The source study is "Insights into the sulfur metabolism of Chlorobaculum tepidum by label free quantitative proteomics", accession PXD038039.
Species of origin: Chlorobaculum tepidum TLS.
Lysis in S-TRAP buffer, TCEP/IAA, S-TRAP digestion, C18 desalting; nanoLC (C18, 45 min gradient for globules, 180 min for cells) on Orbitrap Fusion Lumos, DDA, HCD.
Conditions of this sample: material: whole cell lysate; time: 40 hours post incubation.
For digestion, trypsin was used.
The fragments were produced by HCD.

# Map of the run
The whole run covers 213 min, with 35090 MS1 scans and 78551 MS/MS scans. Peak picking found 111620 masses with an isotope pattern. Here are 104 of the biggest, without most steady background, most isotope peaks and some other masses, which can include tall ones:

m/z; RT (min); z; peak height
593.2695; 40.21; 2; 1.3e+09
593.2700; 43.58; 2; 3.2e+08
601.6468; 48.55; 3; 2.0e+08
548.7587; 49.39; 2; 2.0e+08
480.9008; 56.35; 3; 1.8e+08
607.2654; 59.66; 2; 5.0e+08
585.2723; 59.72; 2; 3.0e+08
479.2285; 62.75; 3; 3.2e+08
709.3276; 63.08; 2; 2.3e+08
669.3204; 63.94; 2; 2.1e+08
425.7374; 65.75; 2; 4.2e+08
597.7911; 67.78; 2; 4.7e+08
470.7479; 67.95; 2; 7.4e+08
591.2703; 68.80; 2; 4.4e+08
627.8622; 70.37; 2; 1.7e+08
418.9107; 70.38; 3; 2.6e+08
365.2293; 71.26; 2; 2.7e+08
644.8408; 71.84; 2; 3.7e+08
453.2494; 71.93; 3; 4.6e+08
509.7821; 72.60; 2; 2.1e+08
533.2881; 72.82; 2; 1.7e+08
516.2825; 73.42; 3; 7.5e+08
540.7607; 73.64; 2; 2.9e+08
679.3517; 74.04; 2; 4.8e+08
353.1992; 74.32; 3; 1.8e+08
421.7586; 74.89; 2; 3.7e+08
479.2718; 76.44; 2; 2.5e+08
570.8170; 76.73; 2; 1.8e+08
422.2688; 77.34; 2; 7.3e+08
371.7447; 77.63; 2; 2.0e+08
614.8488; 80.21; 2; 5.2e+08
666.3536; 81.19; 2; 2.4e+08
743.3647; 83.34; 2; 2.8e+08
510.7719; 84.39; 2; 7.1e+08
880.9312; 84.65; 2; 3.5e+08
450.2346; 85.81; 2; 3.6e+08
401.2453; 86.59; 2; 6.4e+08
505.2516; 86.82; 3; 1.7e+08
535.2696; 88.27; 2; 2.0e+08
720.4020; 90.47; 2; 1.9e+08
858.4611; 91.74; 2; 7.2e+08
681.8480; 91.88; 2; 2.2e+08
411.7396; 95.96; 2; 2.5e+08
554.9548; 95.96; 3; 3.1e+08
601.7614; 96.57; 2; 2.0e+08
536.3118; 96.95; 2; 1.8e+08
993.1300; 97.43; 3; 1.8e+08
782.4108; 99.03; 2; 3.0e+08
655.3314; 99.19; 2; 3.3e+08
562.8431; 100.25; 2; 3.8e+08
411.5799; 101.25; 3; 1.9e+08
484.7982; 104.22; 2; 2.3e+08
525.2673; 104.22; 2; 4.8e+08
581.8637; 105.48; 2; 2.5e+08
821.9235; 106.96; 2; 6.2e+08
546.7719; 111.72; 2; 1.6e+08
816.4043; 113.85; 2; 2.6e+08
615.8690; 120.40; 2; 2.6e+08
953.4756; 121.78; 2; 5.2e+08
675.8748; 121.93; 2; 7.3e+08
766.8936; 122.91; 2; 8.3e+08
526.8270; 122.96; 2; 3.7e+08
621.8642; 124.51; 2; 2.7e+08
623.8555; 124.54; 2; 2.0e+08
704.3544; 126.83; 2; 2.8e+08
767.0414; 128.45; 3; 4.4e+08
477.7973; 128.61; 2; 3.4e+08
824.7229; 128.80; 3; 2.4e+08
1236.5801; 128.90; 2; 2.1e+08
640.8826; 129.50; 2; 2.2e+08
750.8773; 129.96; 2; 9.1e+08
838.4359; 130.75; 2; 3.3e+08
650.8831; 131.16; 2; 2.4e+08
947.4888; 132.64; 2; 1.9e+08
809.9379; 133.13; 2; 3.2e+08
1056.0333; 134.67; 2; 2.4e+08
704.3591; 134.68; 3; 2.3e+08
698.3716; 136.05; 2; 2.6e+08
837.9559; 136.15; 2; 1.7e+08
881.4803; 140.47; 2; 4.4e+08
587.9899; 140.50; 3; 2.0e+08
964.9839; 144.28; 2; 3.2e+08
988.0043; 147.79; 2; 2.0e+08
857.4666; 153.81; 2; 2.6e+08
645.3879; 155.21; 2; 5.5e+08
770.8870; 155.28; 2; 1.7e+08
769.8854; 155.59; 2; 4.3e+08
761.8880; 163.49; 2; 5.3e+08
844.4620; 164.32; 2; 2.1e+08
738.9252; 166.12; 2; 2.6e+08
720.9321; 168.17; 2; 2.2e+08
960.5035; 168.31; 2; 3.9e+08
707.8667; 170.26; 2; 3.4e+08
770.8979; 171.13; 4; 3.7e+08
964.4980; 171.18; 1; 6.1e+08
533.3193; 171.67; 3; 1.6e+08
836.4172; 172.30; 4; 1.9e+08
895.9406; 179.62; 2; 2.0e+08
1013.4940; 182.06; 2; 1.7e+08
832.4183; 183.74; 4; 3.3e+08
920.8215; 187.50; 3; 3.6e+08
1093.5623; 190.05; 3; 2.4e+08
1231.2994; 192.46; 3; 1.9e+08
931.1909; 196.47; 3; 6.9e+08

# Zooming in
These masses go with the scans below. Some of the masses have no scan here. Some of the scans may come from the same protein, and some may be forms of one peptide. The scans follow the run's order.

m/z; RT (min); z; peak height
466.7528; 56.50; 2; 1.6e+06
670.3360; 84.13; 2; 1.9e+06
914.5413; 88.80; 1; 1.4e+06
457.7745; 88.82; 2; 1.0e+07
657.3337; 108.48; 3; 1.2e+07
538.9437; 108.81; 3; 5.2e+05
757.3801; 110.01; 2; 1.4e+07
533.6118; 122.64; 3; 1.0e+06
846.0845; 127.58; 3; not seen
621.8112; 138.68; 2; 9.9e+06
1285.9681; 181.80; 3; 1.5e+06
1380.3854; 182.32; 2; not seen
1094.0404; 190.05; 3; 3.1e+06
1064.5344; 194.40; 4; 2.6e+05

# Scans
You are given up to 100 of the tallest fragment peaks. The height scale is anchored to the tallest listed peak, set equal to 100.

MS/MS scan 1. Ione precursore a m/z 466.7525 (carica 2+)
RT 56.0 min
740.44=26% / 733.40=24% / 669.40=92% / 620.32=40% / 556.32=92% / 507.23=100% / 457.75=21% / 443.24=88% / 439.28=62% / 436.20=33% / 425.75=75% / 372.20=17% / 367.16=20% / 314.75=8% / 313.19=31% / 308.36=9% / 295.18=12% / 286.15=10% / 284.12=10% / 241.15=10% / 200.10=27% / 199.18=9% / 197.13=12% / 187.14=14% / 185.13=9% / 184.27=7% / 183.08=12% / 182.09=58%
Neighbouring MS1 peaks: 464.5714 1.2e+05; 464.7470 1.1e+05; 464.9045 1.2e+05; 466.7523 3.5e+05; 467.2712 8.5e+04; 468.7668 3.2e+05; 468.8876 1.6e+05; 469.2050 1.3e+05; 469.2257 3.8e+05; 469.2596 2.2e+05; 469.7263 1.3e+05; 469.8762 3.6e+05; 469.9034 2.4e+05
Peaks accounted for:
182.09: b2-H2O
183.08: b2-NH3
200.10: b2
295.18: b3-H2O
313.19: b3
372.20: y3-CH4SO
436.20: y3
443.24: y4-CH4SO
457.75: prec-H2O^2
507.23: y4
556.32: y5-CH4SO
620.32: y5
669.40: y6-CH4SO
733.40: y6
740.44: y7-CH4SO
ID: QALLANM[Oxidation]R, 0.99
From: Chemotaxis methyl-accepting receptor HlyB-like 4HB MCP domain-containing protein (CT1401, Q8KCL4)

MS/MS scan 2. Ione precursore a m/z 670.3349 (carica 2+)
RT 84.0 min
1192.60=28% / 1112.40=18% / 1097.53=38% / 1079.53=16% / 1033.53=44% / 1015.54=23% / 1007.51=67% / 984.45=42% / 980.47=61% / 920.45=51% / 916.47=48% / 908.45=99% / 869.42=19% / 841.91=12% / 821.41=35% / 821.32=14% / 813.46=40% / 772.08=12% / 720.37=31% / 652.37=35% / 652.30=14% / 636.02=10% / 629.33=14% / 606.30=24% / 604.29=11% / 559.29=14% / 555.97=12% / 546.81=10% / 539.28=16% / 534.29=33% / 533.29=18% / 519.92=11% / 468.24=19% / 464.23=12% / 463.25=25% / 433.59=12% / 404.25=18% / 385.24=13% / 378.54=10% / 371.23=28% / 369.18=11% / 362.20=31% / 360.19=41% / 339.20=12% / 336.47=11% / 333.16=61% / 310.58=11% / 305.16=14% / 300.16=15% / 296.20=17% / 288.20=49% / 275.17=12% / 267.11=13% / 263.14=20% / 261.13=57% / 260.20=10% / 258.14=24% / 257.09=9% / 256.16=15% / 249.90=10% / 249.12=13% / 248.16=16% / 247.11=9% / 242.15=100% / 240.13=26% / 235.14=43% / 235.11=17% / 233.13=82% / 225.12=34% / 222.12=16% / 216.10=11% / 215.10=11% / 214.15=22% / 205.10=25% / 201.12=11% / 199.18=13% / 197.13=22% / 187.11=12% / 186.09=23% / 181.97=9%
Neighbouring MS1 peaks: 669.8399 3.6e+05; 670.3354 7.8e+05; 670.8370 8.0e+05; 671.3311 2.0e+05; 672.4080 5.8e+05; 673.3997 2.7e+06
Peaks accounted for:
205.10: b2
258.14: y2-NH3
275.17: y2
305.16: a3
333.16: b3
362.20: y3
463.25: y4
534.29: y5
559.29: y10-H2O^2
720.37: y6
821.41: y7
908.45: y8
1007.51: y9
1192.60: y11
ID: FGQVSTWATSQK, 0.99
From: PIN domain protein (CT2254, Q8KAB2)

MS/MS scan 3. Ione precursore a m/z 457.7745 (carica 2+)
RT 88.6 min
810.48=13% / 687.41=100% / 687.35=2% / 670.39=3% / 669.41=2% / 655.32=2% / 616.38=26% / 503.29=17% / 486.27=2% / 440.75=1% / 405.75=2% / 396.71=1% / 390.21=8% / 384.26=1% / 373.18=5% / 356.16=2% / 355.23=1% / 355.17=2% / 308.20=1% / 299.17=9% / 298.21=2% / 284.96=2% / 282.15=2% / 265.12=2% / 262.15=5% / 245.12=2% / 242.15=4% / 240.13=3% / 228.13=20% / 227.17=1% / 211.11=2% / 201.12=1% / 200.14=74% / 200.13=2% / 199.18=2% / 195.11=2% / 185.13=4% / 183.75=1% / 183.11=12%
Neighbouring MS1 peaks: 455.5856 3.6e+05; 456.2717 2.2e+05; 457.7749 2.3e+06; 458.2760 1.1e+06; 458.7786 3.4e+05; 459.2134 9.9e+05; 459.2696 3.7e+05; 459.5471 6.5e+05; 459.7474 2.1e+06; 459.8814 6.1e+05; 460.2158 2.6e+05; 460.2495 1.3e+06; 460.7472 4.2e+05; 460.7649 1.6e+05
Peaks accounted for:
185.13: int(IA)
199.18: int(LL-CO)
200.14: a2
211.11: b2-NH3
227.17: int(LL)
228.13: b2
242.15: int(LQ)
245.12: y2-NH3
262.15: y2
282.15: b3-NH3
298.21: int(IAL)
299.17: b3
355.23: int(LLQ)
373.18: y3-NH3
390.21: y3
486.27: y4-NH3
503.29: y4
616.38: y5
669.41: y6-H2O
670.39: y6-NH3
687.41: y6
ID: NIALLQSR, 0.99
From: Chemotaxis methyl-accepting receptor HlyB-like 4HB MCP domain-containing protein (CT1401, Q8KCL4)

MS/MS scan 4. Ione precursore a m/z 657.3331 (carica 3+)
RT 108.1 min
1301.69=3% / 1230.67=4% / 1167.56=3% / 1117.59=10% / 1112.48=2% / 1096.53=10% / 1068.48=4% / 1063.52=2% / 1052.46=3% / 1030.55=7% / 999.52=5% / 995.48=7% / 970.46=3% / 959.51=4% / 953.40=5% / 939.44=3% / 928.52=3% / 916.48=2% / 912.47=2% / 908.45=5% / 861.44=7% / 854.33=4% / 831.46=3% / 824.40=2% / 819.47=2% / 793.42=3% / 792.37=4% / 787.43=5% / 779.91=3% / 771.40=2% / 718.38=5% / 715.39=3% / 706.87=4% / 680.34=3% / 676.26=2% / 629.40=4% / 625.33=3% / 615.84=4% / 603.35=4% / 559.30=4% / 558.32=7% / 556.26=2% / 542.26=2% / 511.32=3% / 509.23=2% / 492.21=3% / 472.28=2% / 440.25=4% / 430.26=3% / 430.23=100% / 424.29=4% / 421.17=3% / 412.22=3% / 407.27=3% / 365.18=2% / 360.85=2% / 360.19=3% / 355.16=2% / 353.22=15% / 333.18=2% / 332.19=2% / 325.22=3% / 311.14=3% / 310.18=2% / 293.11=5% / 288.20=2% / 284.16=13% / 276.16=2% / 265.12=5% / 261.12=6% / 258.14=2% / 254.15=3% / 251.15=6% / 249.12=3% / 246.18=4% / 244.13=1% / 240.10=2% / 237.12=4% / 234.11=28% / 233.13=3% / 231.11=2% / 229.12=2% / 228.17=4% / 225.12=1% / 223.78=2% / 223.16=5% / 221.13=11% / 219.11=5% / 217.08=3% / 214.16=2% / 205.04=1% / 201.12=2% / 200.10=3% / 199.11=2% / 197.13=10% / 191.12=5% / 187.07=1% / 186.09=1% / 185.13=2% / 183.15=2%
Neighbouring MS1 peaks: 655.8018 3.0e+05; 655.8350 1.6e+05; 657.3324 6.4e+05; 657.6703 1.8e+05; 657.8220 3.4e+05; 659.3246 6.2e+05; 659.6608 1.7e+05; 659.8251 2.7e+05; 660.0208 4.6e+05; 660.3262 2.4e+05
Peaks accounted for:
221.13: a2
231.11: b2-H2O
249.12: b2
258.14: y2-H2O
276.16: y2
559.30: y10^2
603.35: y5
615.84: y11^2
706.87: y13-NH3^2
715.39: y13^2
718.38: y6
771.40: y14-NH3^2
779.91: y14^2
831.46: y7
861.44: y15^2
959.51: y8
1030.55: y9
1117.59: y10
1230.67: y11
1301.69: y12
ID: FTYEQALSAQIDKAQEK, 0.99
From: Alpha oxoglutarate ferredoxin oxidoreductase, beta subunit (CT0162, Q8KG08)
Likely co-fragmented peptide: HIM[Oxidation]EPPAFEVK [z=2] - y2 246.18, b2 251.15, y7 787.43, b7 792.37, y8 916.48, b8 939.44, y9 1063.52, b9 1068.48

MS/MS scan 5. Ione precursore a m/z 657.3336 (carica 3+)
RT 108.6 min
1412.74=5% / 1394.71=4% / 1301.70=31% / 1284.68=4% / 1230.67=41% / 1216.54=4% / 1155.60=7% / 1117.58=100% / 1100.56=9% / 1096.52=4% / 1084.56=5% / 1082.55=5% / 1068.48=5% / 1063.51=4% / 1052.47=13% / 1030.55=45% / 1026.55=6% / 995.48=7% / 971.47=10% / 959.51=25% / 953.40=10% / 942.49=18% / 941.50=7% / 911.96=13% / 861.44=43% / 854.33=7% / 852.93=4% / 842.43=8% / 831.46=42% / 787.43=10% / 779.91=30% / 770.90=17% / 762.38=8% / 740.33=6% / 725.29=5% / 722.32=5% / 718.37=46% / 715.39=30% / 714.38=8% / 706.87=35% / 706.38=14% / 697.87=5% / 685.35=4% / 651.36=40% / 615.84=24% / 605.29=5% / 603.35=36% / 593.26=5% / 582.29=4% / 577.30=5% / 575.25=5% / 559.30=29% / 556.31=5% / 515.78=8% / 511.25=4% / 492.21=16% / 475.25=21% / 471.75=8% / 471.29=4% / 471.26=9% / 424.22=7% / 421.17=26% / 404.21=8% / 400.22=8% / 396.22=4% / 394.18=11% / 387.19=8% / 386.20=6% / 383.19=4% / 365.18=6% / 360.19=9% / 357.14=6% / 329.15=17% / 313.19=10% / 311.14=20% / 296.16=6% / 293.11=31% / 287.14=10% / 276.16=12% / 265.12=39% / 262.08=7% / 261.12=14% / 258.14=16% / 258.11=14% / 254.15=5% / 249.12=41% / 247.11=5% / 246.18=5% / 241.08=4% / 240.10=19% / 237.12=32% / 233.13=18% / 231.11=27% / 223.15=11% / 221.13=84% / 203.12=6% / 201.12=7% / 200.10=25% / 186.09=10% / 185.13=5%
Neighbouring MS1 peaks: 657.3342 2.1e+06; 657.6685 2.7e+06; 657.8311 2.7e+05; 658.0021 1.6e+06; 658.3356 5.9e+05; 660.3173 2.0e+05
Same precursor as scan 4. The peaks in common include that scan's y10, y10^2, y11, y11^2, y12, y13^2, y14^2 and y15^2.
Peaks accounted for:
185.13: int(AL)
200.10: int(QA)
201.12: int(LS)
221.13: a2
231.11: b2-H2O
237.12: int(TY-CO)
240.10: int(EQ-H2O)
247.11: int(TY-H2O)
249.12: b2
258.11: int(EQ)
258.14: y2-H2O
265.12: int(TY)
276.16: y2
287.14: int(SAQ)
293.11: int(YE)
311.14: int(EQA-H2O)
313.19: int(QAL)
329.15: int(EQA)
386.20: y3-H2O
387.19: y3-NH3
394.18: b3-H2O
400.22: int(QALS)
404.21: y3
421.17: int(YEQ)
471.26: y8-H2O^2
471.75: y8-NH3^2
475.25: y4
492.21: int(YEQA)
515.78: y9^2
559.30: y10^2
603.35: y5
615.84: y11^2
651.36: y12^2
706.38: y13-H2O^2
706.87: y13-NH3^2
715.39: y13^2
718.37: y6
722.32: b6-H2O
740.33: b6
770.90: y14-H2O^2
779.91: y14^2
831.46: y7
852.93: y15-NH3^2
861.44: y15^2
911.96: y16^2
941.50: y8-H2O
942.49: y8-NH3
959.51: y8
1030.55: y9
1100.56: y10-NH3
1117.58: y10
1230.67: y11
1284.68: y12-NH3
1301.70: y12
1412.74: y13-NH3
ID: FTYEQALSAQIDKAQEK, 0.99
From: Alpha oxoglutarate ferredoxin oxidoreductase, beta subunit (CT0162, Q8KG08)

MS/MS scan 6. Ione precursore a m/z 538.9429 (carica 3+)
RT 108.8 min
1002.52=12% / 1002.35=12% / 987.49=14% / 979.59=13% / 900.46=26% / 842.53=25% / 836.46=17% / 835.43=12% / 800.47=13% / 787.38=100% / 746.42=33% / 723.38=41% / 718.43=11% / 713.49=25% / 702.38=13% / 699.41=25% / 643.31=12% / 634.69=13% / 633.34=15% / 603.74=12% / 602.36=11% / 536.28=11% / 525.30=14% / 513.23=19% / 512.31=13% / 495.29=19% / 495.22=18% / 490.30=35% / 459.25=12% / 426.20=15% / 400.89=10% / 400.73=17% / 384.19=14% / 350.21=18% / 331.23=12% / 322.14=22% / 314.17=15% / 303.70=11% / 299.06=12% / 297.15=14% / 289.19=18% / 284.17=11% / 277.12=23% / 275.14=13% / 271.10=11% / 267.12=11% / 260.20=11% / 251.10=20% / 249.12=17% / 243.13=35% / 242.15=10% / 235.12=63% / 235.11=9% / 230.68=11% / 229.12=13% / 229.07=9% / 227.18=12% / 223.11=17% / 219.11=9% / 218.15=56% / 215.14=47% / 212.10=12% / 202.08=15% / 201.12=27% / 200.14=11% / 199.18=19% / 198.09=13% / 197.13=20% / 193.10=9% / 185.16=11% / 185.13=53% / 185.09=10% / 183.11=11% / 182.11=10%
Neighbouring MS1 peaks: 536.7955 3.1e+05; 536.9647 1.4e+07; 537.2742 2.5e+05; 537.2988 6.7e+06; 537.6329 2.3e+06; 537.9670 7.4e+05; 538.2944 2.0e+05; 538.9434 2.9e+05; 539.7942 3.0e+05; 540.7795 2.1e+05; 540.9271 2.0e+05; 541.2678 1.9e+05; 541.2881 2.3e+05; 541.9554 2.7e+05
Peaks accounted for:
185.13: b2
284.17: y2
314.17: b3
723.38: y7-CH4SO
787.38: y7
836.46: y8-CH4SO
900.46: y8
987.49: y9
ID: ALELSNSIGADLM[Oxidation]HK, 0.90
From: Chemotaxis methyl-accepting receptor HlyB-like 4HB MCP domain-containing protein (CT1401, Q8KCL4)

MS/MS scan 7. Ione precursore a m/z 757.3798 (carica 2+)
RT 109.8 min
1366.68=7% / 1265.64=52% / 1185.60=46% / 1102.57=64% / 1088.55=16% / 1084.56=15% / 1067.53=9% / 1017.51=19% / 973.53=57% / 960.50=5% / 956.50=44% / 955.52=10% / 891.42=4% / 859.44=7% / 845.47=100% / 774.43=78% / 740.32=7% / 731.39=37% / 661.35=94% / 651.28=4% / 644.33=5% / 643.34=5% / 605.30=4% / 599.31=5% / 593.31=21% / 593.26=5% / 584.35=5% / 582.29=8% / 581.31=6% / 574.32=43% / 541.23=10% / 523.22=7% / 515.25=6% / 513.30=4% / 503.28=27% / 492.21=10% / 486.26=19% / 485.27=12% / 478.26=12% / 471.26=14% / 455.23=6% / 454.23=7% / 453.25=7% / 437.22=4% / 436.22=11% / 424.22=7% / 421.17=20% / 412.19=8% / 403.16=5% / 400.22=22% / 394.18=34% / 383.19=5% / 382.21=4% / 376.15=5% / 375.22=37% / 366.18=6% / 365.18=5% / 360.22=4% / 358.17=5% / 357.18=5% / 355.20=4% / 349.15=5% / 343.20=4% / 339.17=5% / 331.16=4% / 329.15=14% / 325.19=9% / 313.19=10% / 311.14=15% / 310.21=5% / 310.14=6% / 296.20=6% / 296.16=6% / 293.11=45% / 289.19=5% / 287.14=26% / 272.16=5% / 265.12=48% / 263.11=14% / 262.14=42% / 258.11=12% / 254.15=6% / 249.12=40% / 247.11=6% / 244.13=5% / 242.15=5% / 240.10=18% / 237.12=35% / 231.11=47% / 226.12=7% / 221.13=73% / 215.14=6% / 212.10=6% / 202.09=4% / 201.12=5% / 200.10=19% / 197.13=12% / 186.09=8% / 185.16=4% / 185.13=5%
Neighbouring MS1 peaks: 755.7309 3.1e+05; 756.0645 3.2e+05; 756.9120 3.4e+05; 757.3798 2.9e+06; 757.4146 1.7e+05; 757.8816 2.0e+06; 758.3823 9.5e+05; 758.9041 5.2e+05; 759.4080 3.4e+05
Relative to scan 4, this peptide measures about 456.23 Da lighter. The peaks in common include that scan's b2. Shifted by that mass: that scan's y6 to 262.14 (y2 here), y7 to 375.22 (y3 here), y8 to 503.28 (y4 here), y9 to 574.32 (y5 here), y10 to 661.35 (y6 here).
Peaks accounted for:
185.13: int(AL)
200.10: int(QA)
201.12: int(LS)
221.13: a2
231.11: b2-H2O
237.12: int(TY-CO)
240.10: int(EQ-H2O)
242.15: int(QI)
244.13: y2-H2O
247.11: int(TY-H2O)
249.12: b2
254.15: int(ALS-H2O)
258.11: int(EQ)
262.14: y2
265.12: int(TY)
272.16: int(ALS)
287.14: int(SAQ)
293.11: int(YE)
311.14: int(EQA-H2O)
313.19: int(QAL)
329.15: int(EQA)
343.20: int(ALSA)
357.18: int(QID)
375.22: y3
394.18: b3-H2O
400.22: int(QALS)
403.16: int(YEQ-H2O)
412.19: b3
421.17: int(YEQ)
478.26: y9-H2O^2
485.27: y4-H2O
486.26: y4-NH3
492.21: int(YEQA)
503.28: y4
523.22: b4-H2O
541.23: b4
574.32: y5
643.34: y6-H2O
644.33: y6-NH3
651.28: b5-H2O
661.35: y6
740.32: b6
774.43: y7
845.47: y8
955.52: y9-H2O
956.50: y9-NH3
973.53: y9
1084.56: y10-H2O
1102.57: y10
1265.64: y11
1366.68: y12
ID: FTYEQALSAQIDK, 0.99
From: Alpha oxoglutarate ferredoxin oxidoreductase, beta subunit (CT0162, Q8KG08)
Likely co-fragmented peptide: LTIPAGTQPNTMLR [z=2] - b2 215.14, y6 731.39, y7 859.44, y8 960.50, y9 1017.51, y10 1088.55, y11 1185.60

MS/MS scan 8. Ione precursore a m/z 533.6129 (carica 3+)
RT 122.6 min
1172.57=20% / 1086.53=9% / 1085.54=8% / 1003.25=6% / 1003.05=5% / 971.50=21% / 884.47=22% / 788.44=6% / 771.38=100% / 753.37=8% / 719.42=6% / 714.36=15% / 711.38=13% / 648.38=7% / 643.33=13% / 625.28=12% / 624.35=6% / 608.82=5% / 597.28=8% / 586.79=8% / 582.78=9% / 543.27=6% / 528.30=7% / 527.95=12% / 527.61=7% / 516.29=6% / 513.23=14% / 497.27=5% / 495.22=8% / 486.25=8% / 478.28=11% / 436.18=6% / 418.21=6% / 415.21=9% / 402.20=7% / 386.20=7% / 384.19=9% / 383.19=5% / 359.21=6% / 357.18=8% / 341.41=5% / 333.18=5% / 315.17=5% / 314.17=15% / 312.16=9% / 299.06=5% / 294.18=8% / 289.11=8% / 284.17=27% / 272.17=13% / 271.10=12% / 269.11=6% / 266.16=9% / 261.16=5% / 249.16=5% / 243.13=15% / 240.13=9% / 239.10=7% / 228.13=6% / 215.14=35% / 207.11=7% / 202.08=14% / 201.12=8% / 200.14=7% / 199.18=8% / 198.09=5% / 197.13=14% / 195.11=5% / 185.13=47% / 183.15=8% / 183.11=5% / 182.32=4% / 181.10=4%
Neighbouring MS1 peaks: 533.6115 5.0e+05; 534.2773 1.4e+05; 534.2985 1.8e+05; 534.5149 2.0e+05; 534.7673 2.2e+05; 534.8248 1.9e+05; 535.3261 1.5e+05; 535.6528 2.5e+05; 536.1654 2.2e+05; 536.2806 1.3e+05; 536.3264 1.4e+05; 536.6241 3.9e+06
Relative to scan 6, this peptide measures about 15.99 Da lighter. The peaks in common include that scan's b2, b3 and y2. Moved by the same mass: scan 6's y7 to 771.38, y8 to 884.47, y9 to 971.50.
Peaks accounted for:
183.11: int(LS-H2O)
185.13: b2
201.12: int(LS)
202.08: int(SN)
215.14: int(LE-CO)
243.13: int(LE)
266.16: y2-H2O
269.11: int(MH)
271.10: int(SNS-H2O)
284.17: y2
289.11: int(SNS)
314.17: b3
315.17: int(LSN)
357.18: int(IGAD)
386.20: y7^2
402.20: int(LSNS)
415.21: y3
486.25: y9^2
527.61: prec-H2O^3
527.95: prec-H2O^3+i
528.30: y4
586.79: y11^2
643.33: y5
714.36: y6
753.37: y7-H2O
771.38: y7
884.47: y8
971.50: y9
1085.54: y10
1172.57: y11
ID: ALELSNSIGADLMHK, 0.99
From: Chemotaxis methyl-accepting receptor HlyB-like 4HB MCP domain-containing protein (CT1401, Q8KCL4)

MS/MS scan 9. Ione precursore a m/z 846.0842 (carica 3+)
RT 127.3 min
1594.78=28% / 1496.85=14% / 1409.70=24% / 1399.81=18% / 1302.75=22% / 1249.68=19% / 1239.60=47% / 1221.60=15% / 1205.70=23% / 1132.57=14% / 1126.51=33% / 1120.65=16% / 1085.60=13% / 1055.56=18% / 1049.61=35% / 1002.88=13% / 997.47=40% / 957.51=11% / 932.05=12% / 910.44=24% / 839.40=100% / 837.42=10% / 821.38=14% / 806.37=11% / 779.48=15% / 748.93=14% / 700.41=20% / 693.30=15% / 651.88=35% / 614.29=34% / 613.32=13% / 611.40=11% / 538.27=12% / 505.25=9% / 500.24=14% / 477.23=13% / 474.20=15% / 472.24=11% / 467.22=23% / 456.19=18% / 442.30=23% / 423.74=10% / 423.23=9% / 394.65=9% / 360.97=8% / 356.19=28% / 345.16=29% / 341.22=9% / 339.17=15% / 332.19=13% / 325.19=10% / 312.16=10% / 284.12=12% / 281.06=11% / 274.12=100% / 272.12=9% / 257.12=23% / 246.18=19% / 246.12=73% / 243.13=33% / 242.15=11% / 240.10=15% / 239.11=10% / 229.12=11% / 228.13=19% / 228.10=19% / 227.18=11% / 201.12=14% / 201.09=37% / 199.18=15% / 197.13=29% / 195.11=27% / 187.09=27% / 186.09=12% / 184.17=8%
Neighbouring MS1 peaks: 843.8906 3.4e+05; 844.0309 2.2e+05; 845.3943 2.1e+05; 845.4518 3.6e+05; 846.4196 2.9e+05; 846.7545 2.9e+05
Peaks accounted for:
242.15: int(AGL)
246.12: a2
274.12: b2
345.16: b3
356.19: int(VQQ)
456.19: b4-H2O
474.20: b4
477.23: y4
614.29: y5
693.30: int(PQHTND)
821.38: y7-H2O
839.40: y7
910.44: y8
997.47: y9
1126.51: y10
1239.60: y11
1409.70: y13
1594.78: y15
ID: SWAEVQQINAGLLESAPQHTNDK, 0.99
From: Chemotaxis methyl-accepting receptor HlyB-like 4HB MCP domain-containing protein (CT1401, Q8KCL4)

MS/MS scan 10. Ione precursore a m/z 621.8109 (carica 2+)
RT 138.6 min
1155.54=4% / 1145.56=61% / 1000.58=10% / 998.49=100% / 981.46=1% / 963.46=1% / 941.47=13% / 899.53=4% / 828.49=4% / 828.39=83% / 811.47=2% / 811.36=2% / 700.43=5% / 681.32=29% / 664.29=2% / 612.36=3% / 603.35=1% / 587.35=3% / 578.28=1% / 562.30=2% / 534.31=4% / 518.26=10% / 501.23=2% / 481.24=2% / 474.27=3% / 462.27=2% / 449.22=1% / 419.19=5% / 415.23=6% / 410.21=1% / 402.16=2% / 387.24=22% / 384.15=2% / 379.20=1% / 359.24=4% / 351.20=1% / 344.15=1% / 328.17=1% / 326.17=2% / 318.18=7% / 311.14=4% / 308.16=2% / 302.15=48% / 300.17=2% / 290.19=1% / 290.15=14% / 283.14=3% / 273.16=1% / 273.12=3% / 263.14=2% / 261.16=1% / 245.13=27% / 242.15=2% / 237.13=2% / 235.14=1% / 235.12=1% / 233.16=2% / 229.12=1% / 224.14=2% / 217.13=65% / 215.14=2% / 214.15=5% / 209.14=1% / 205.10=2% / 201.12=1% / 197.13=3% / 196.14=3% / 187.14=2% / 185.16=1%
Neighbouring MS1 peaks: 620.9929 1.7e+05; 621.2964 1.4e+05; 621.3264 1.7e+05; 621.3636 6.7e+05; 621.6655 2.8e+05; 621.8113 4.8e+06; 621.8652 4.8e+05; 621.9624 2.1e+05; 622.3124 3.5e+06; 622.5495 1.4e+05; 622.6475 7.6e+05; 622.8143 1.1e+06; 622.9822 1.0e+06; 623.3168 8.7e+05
Peaks accounted for:
201.12: int(VE-CO)
205.10: int(FG)
217.13: a2
229.12: int(VE)
233.16: int(IF-CO)
235.14: int(YV-CO)
245.13: b2
261.16: int(IF)
263.14: int(YV)
273.12: y2-NH3
283.14: int(FY-CO)
290.15: y2
302.15: b3
311.14: int(FY)
318.18: int(FGI)
344.15: int(VED)
387.24: a4
402.16: y3-NH3
410.21: int(FYV)
415.23: b4
419.19: y3
481.24: int(GIFY)
501.23: y4-NH3
518.26: y4
534.31: a5
562.30: b5
664.29: y5-NH3
681.32: y5
811.36: y6-NH3
828.39: y6
941.47: y7
981.46: y8-NH3
998.49: y8
1145.56: y9
ID: PFGIFYVEDR, 0.99
From: Alpha oxoglutarate ferredoxin oxidoreductase, beta subunit (CT0162, Q8KG08)

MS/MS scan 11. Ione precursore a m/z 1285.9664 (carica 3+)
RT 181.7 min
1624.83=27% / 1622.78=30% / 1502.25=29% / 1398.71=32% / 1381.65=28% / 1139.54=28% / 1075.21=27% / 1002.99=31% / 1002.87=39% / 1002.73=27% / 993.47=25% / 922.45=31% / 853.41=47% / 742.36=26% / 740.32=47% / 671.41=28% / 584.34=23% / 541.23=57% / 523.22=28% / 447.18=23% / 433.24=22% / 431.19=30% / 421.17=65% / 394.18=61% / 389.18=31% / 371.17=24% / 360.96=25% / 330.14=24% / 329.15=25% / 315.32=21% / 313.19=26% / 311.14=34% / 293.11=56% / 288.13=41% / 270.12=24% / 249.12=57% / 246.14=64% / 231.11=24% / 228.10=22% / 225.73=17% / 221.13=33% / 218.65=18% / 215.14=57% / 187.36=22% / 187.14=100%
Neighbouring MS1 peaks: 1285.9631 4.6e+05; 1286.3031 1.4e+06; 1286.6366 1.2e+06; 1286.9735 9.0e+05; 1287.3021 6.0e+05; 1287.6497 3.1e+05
Against scan 5, this peptide measures about 1885.90 Da heavier. The peaks in common include scan 5's b2 and b6. Moved by the same mass, divided by the ion's charge: scan 5's y10^2 to 1502.25 (y28^2 here).
Peaks accounted for:
221.13: a2
231.11: b2-H2O
246.14: y2
249.12: b2
311.14: int(EQA-H2O)
313.19: int(QAL)
329.15: int(EQA)
371.17: int(TWT-H2O)
389.18: int(TWT)
394.18: b3-H2O
421.17: int(YEQ)
523.22: b4-H2O
541.23: b4
740.32: b6
853.41: b7
993.47: b9-H2O
1139.54: b10
1502.25: y28^2
ID: FTYEQALSAQIDKAQEKGEGTLEELLAGNSTWTIN, 0.60
From: Alpha oxoglutarate ferredoxin oxidoreductase, beta subunit (CT0162, Q8KG08), if the peptide is right

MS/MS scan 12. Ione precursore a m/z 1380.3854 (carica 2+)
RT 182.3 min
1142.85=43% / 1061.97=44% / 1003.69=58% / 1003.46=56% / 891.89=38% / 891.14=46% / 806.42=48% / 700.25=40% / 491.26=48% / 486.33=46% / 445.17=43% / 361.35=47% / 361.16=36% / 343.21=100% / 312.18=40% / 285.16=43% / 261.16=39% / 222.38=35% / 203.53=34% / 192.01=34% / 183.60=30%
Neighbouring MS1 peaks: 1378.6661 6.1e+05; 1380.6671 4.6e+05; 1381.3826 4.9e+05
Peaks accounted for: none
ID: none found

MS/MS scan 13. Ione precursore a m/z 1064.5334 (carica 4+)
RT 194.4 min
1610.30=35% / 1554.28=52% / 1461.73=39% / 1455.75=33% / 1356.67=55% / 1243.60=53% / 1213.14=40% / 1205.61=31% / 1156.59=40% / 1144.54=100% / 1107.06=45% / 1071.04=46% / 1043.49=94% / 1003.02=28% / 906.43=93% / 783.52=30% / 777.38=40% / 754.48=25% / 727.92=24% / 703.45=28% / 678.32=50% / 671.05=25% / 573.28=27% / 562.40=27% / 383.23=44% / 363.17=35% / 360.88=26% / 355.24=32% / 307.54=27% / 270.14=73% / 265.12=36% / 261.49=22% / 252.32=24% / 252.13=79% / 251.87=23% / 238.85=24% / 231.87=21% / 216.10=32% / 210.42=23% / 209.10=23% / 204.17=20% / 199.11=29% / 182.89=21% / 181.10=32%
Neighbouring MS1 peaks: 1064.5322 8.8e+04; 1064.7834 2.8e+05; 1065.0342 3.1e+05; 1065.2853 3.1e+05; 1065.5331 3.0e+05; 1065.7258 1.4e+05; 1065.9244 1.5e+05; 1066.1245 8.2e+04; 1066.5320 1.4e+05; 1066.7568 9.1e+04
Peaks accounted for:
252.13: int(PTA-H2O)
265.12: a2
270.14: int(PTA)
363.17: int(NTF)
383.23: int(PTAI)
573.28: y5-H2O
678.32: y6
777.38: y7
906.43: y8
1043.49: y9
1071.04: y20^2
1144.54: y10
1243.60: y11
1356.67: y12
1455.75: y13
ID: YEPTAINTFLNAADFYLVAHALSGGYVLVTHEVSSNSQR, 0.60
From: PIN domain protein (CT2254, Q8KAB2), if the peptide is right

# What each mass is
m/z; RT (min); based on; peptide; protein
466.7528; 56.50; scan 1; QALLANM[Oxidation]R; Chemotaxis methyl-accepting receptor HlyB-like 4HB MCP domain-containing protein (Q8KCL4)
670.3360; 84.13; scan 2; FGQVSTWATSQK; PIN domain protein (Q8KAB2)
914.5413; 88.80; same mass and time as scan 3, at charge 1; NIALLQSR; Chemotaxis methyl-accepting receptor HlyB-like 4HB MCP domain-containing protein (Q8KCL4)
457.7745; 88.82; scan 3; NIALLQSR; Chemotaxis methyl-accepting receptor HlyB-like 4HB MCP domain-containing protein (Q8KCL4)
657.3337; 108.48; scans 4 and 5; FTYEQALSAQIDKAQEK; Alpha oxoglutarate ferredoxin oxidoreductase, beta subunit (Q8KG08)
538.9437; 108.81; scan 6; ALELSNSIGADLM[Oxidation]HK; Chemotaxis methyl-accepting receptor HlyB-like 4HB MCP domain-containing protein (Q8KCL4)
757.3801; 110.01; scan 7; FTYEQALSAQIDK; Alpha oxoglutarate ferredoxin oxidoreductase, beta subunit (Q8KG08)
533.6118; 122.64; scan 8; ALELSNSIGADLMHK; Chemotaxis methyl-accepting receptor HlyB-like 4HB MCP domain-containing protein (Q8KCL4)
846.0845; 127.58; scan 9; SWAEVQQINAGLLESAPQHTNDK; Chemotaxis methyl-accepting receptor HlyB-like 4HB MCP domain-containing protein (Q8KCL4)
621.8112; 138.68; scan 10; PFGIFYVEDR; Alpha oxoglutarate ferredoxin oxidoreductase, beta subunit (Q8KG08)
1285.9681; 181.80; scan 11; FTYEQALSAQIDKAQEKGEGTLEELLAGNSTWTIN (uncertain); Alpha oxoglutarate ferredoxin oxidoreductase, beta subunit (Q8KG08), if the peptide is right
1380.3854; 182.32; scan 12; unknown; -
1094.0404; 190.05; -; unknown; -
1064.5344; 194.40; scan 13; YEPTAINTFLNAADFYLVAHALSGGYVLVTHEVSSNSQR (uncertain); PIN domain protein (Q8KAB2), if the peptide is right

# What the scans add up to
- Scans 1, 3, 6, 8 and 9: 4 peptides of Chemotaxis methyl-accepting receptor HlyB-like 4HB MCP domain-containing protein (CT1401, Q8KCL4). These scans cover residues 51-58, 123-160 and 194-201 of its 303 residues.
- Scans 4, 5, 7 and 10: 3 peptides of Alpha oxoglutarate ferredoxin oxidoreductase, beta subunit (CT0162, Q8KG08). These scans cover residues 298-324 of its 342 residues. Scan 11 may belong here too.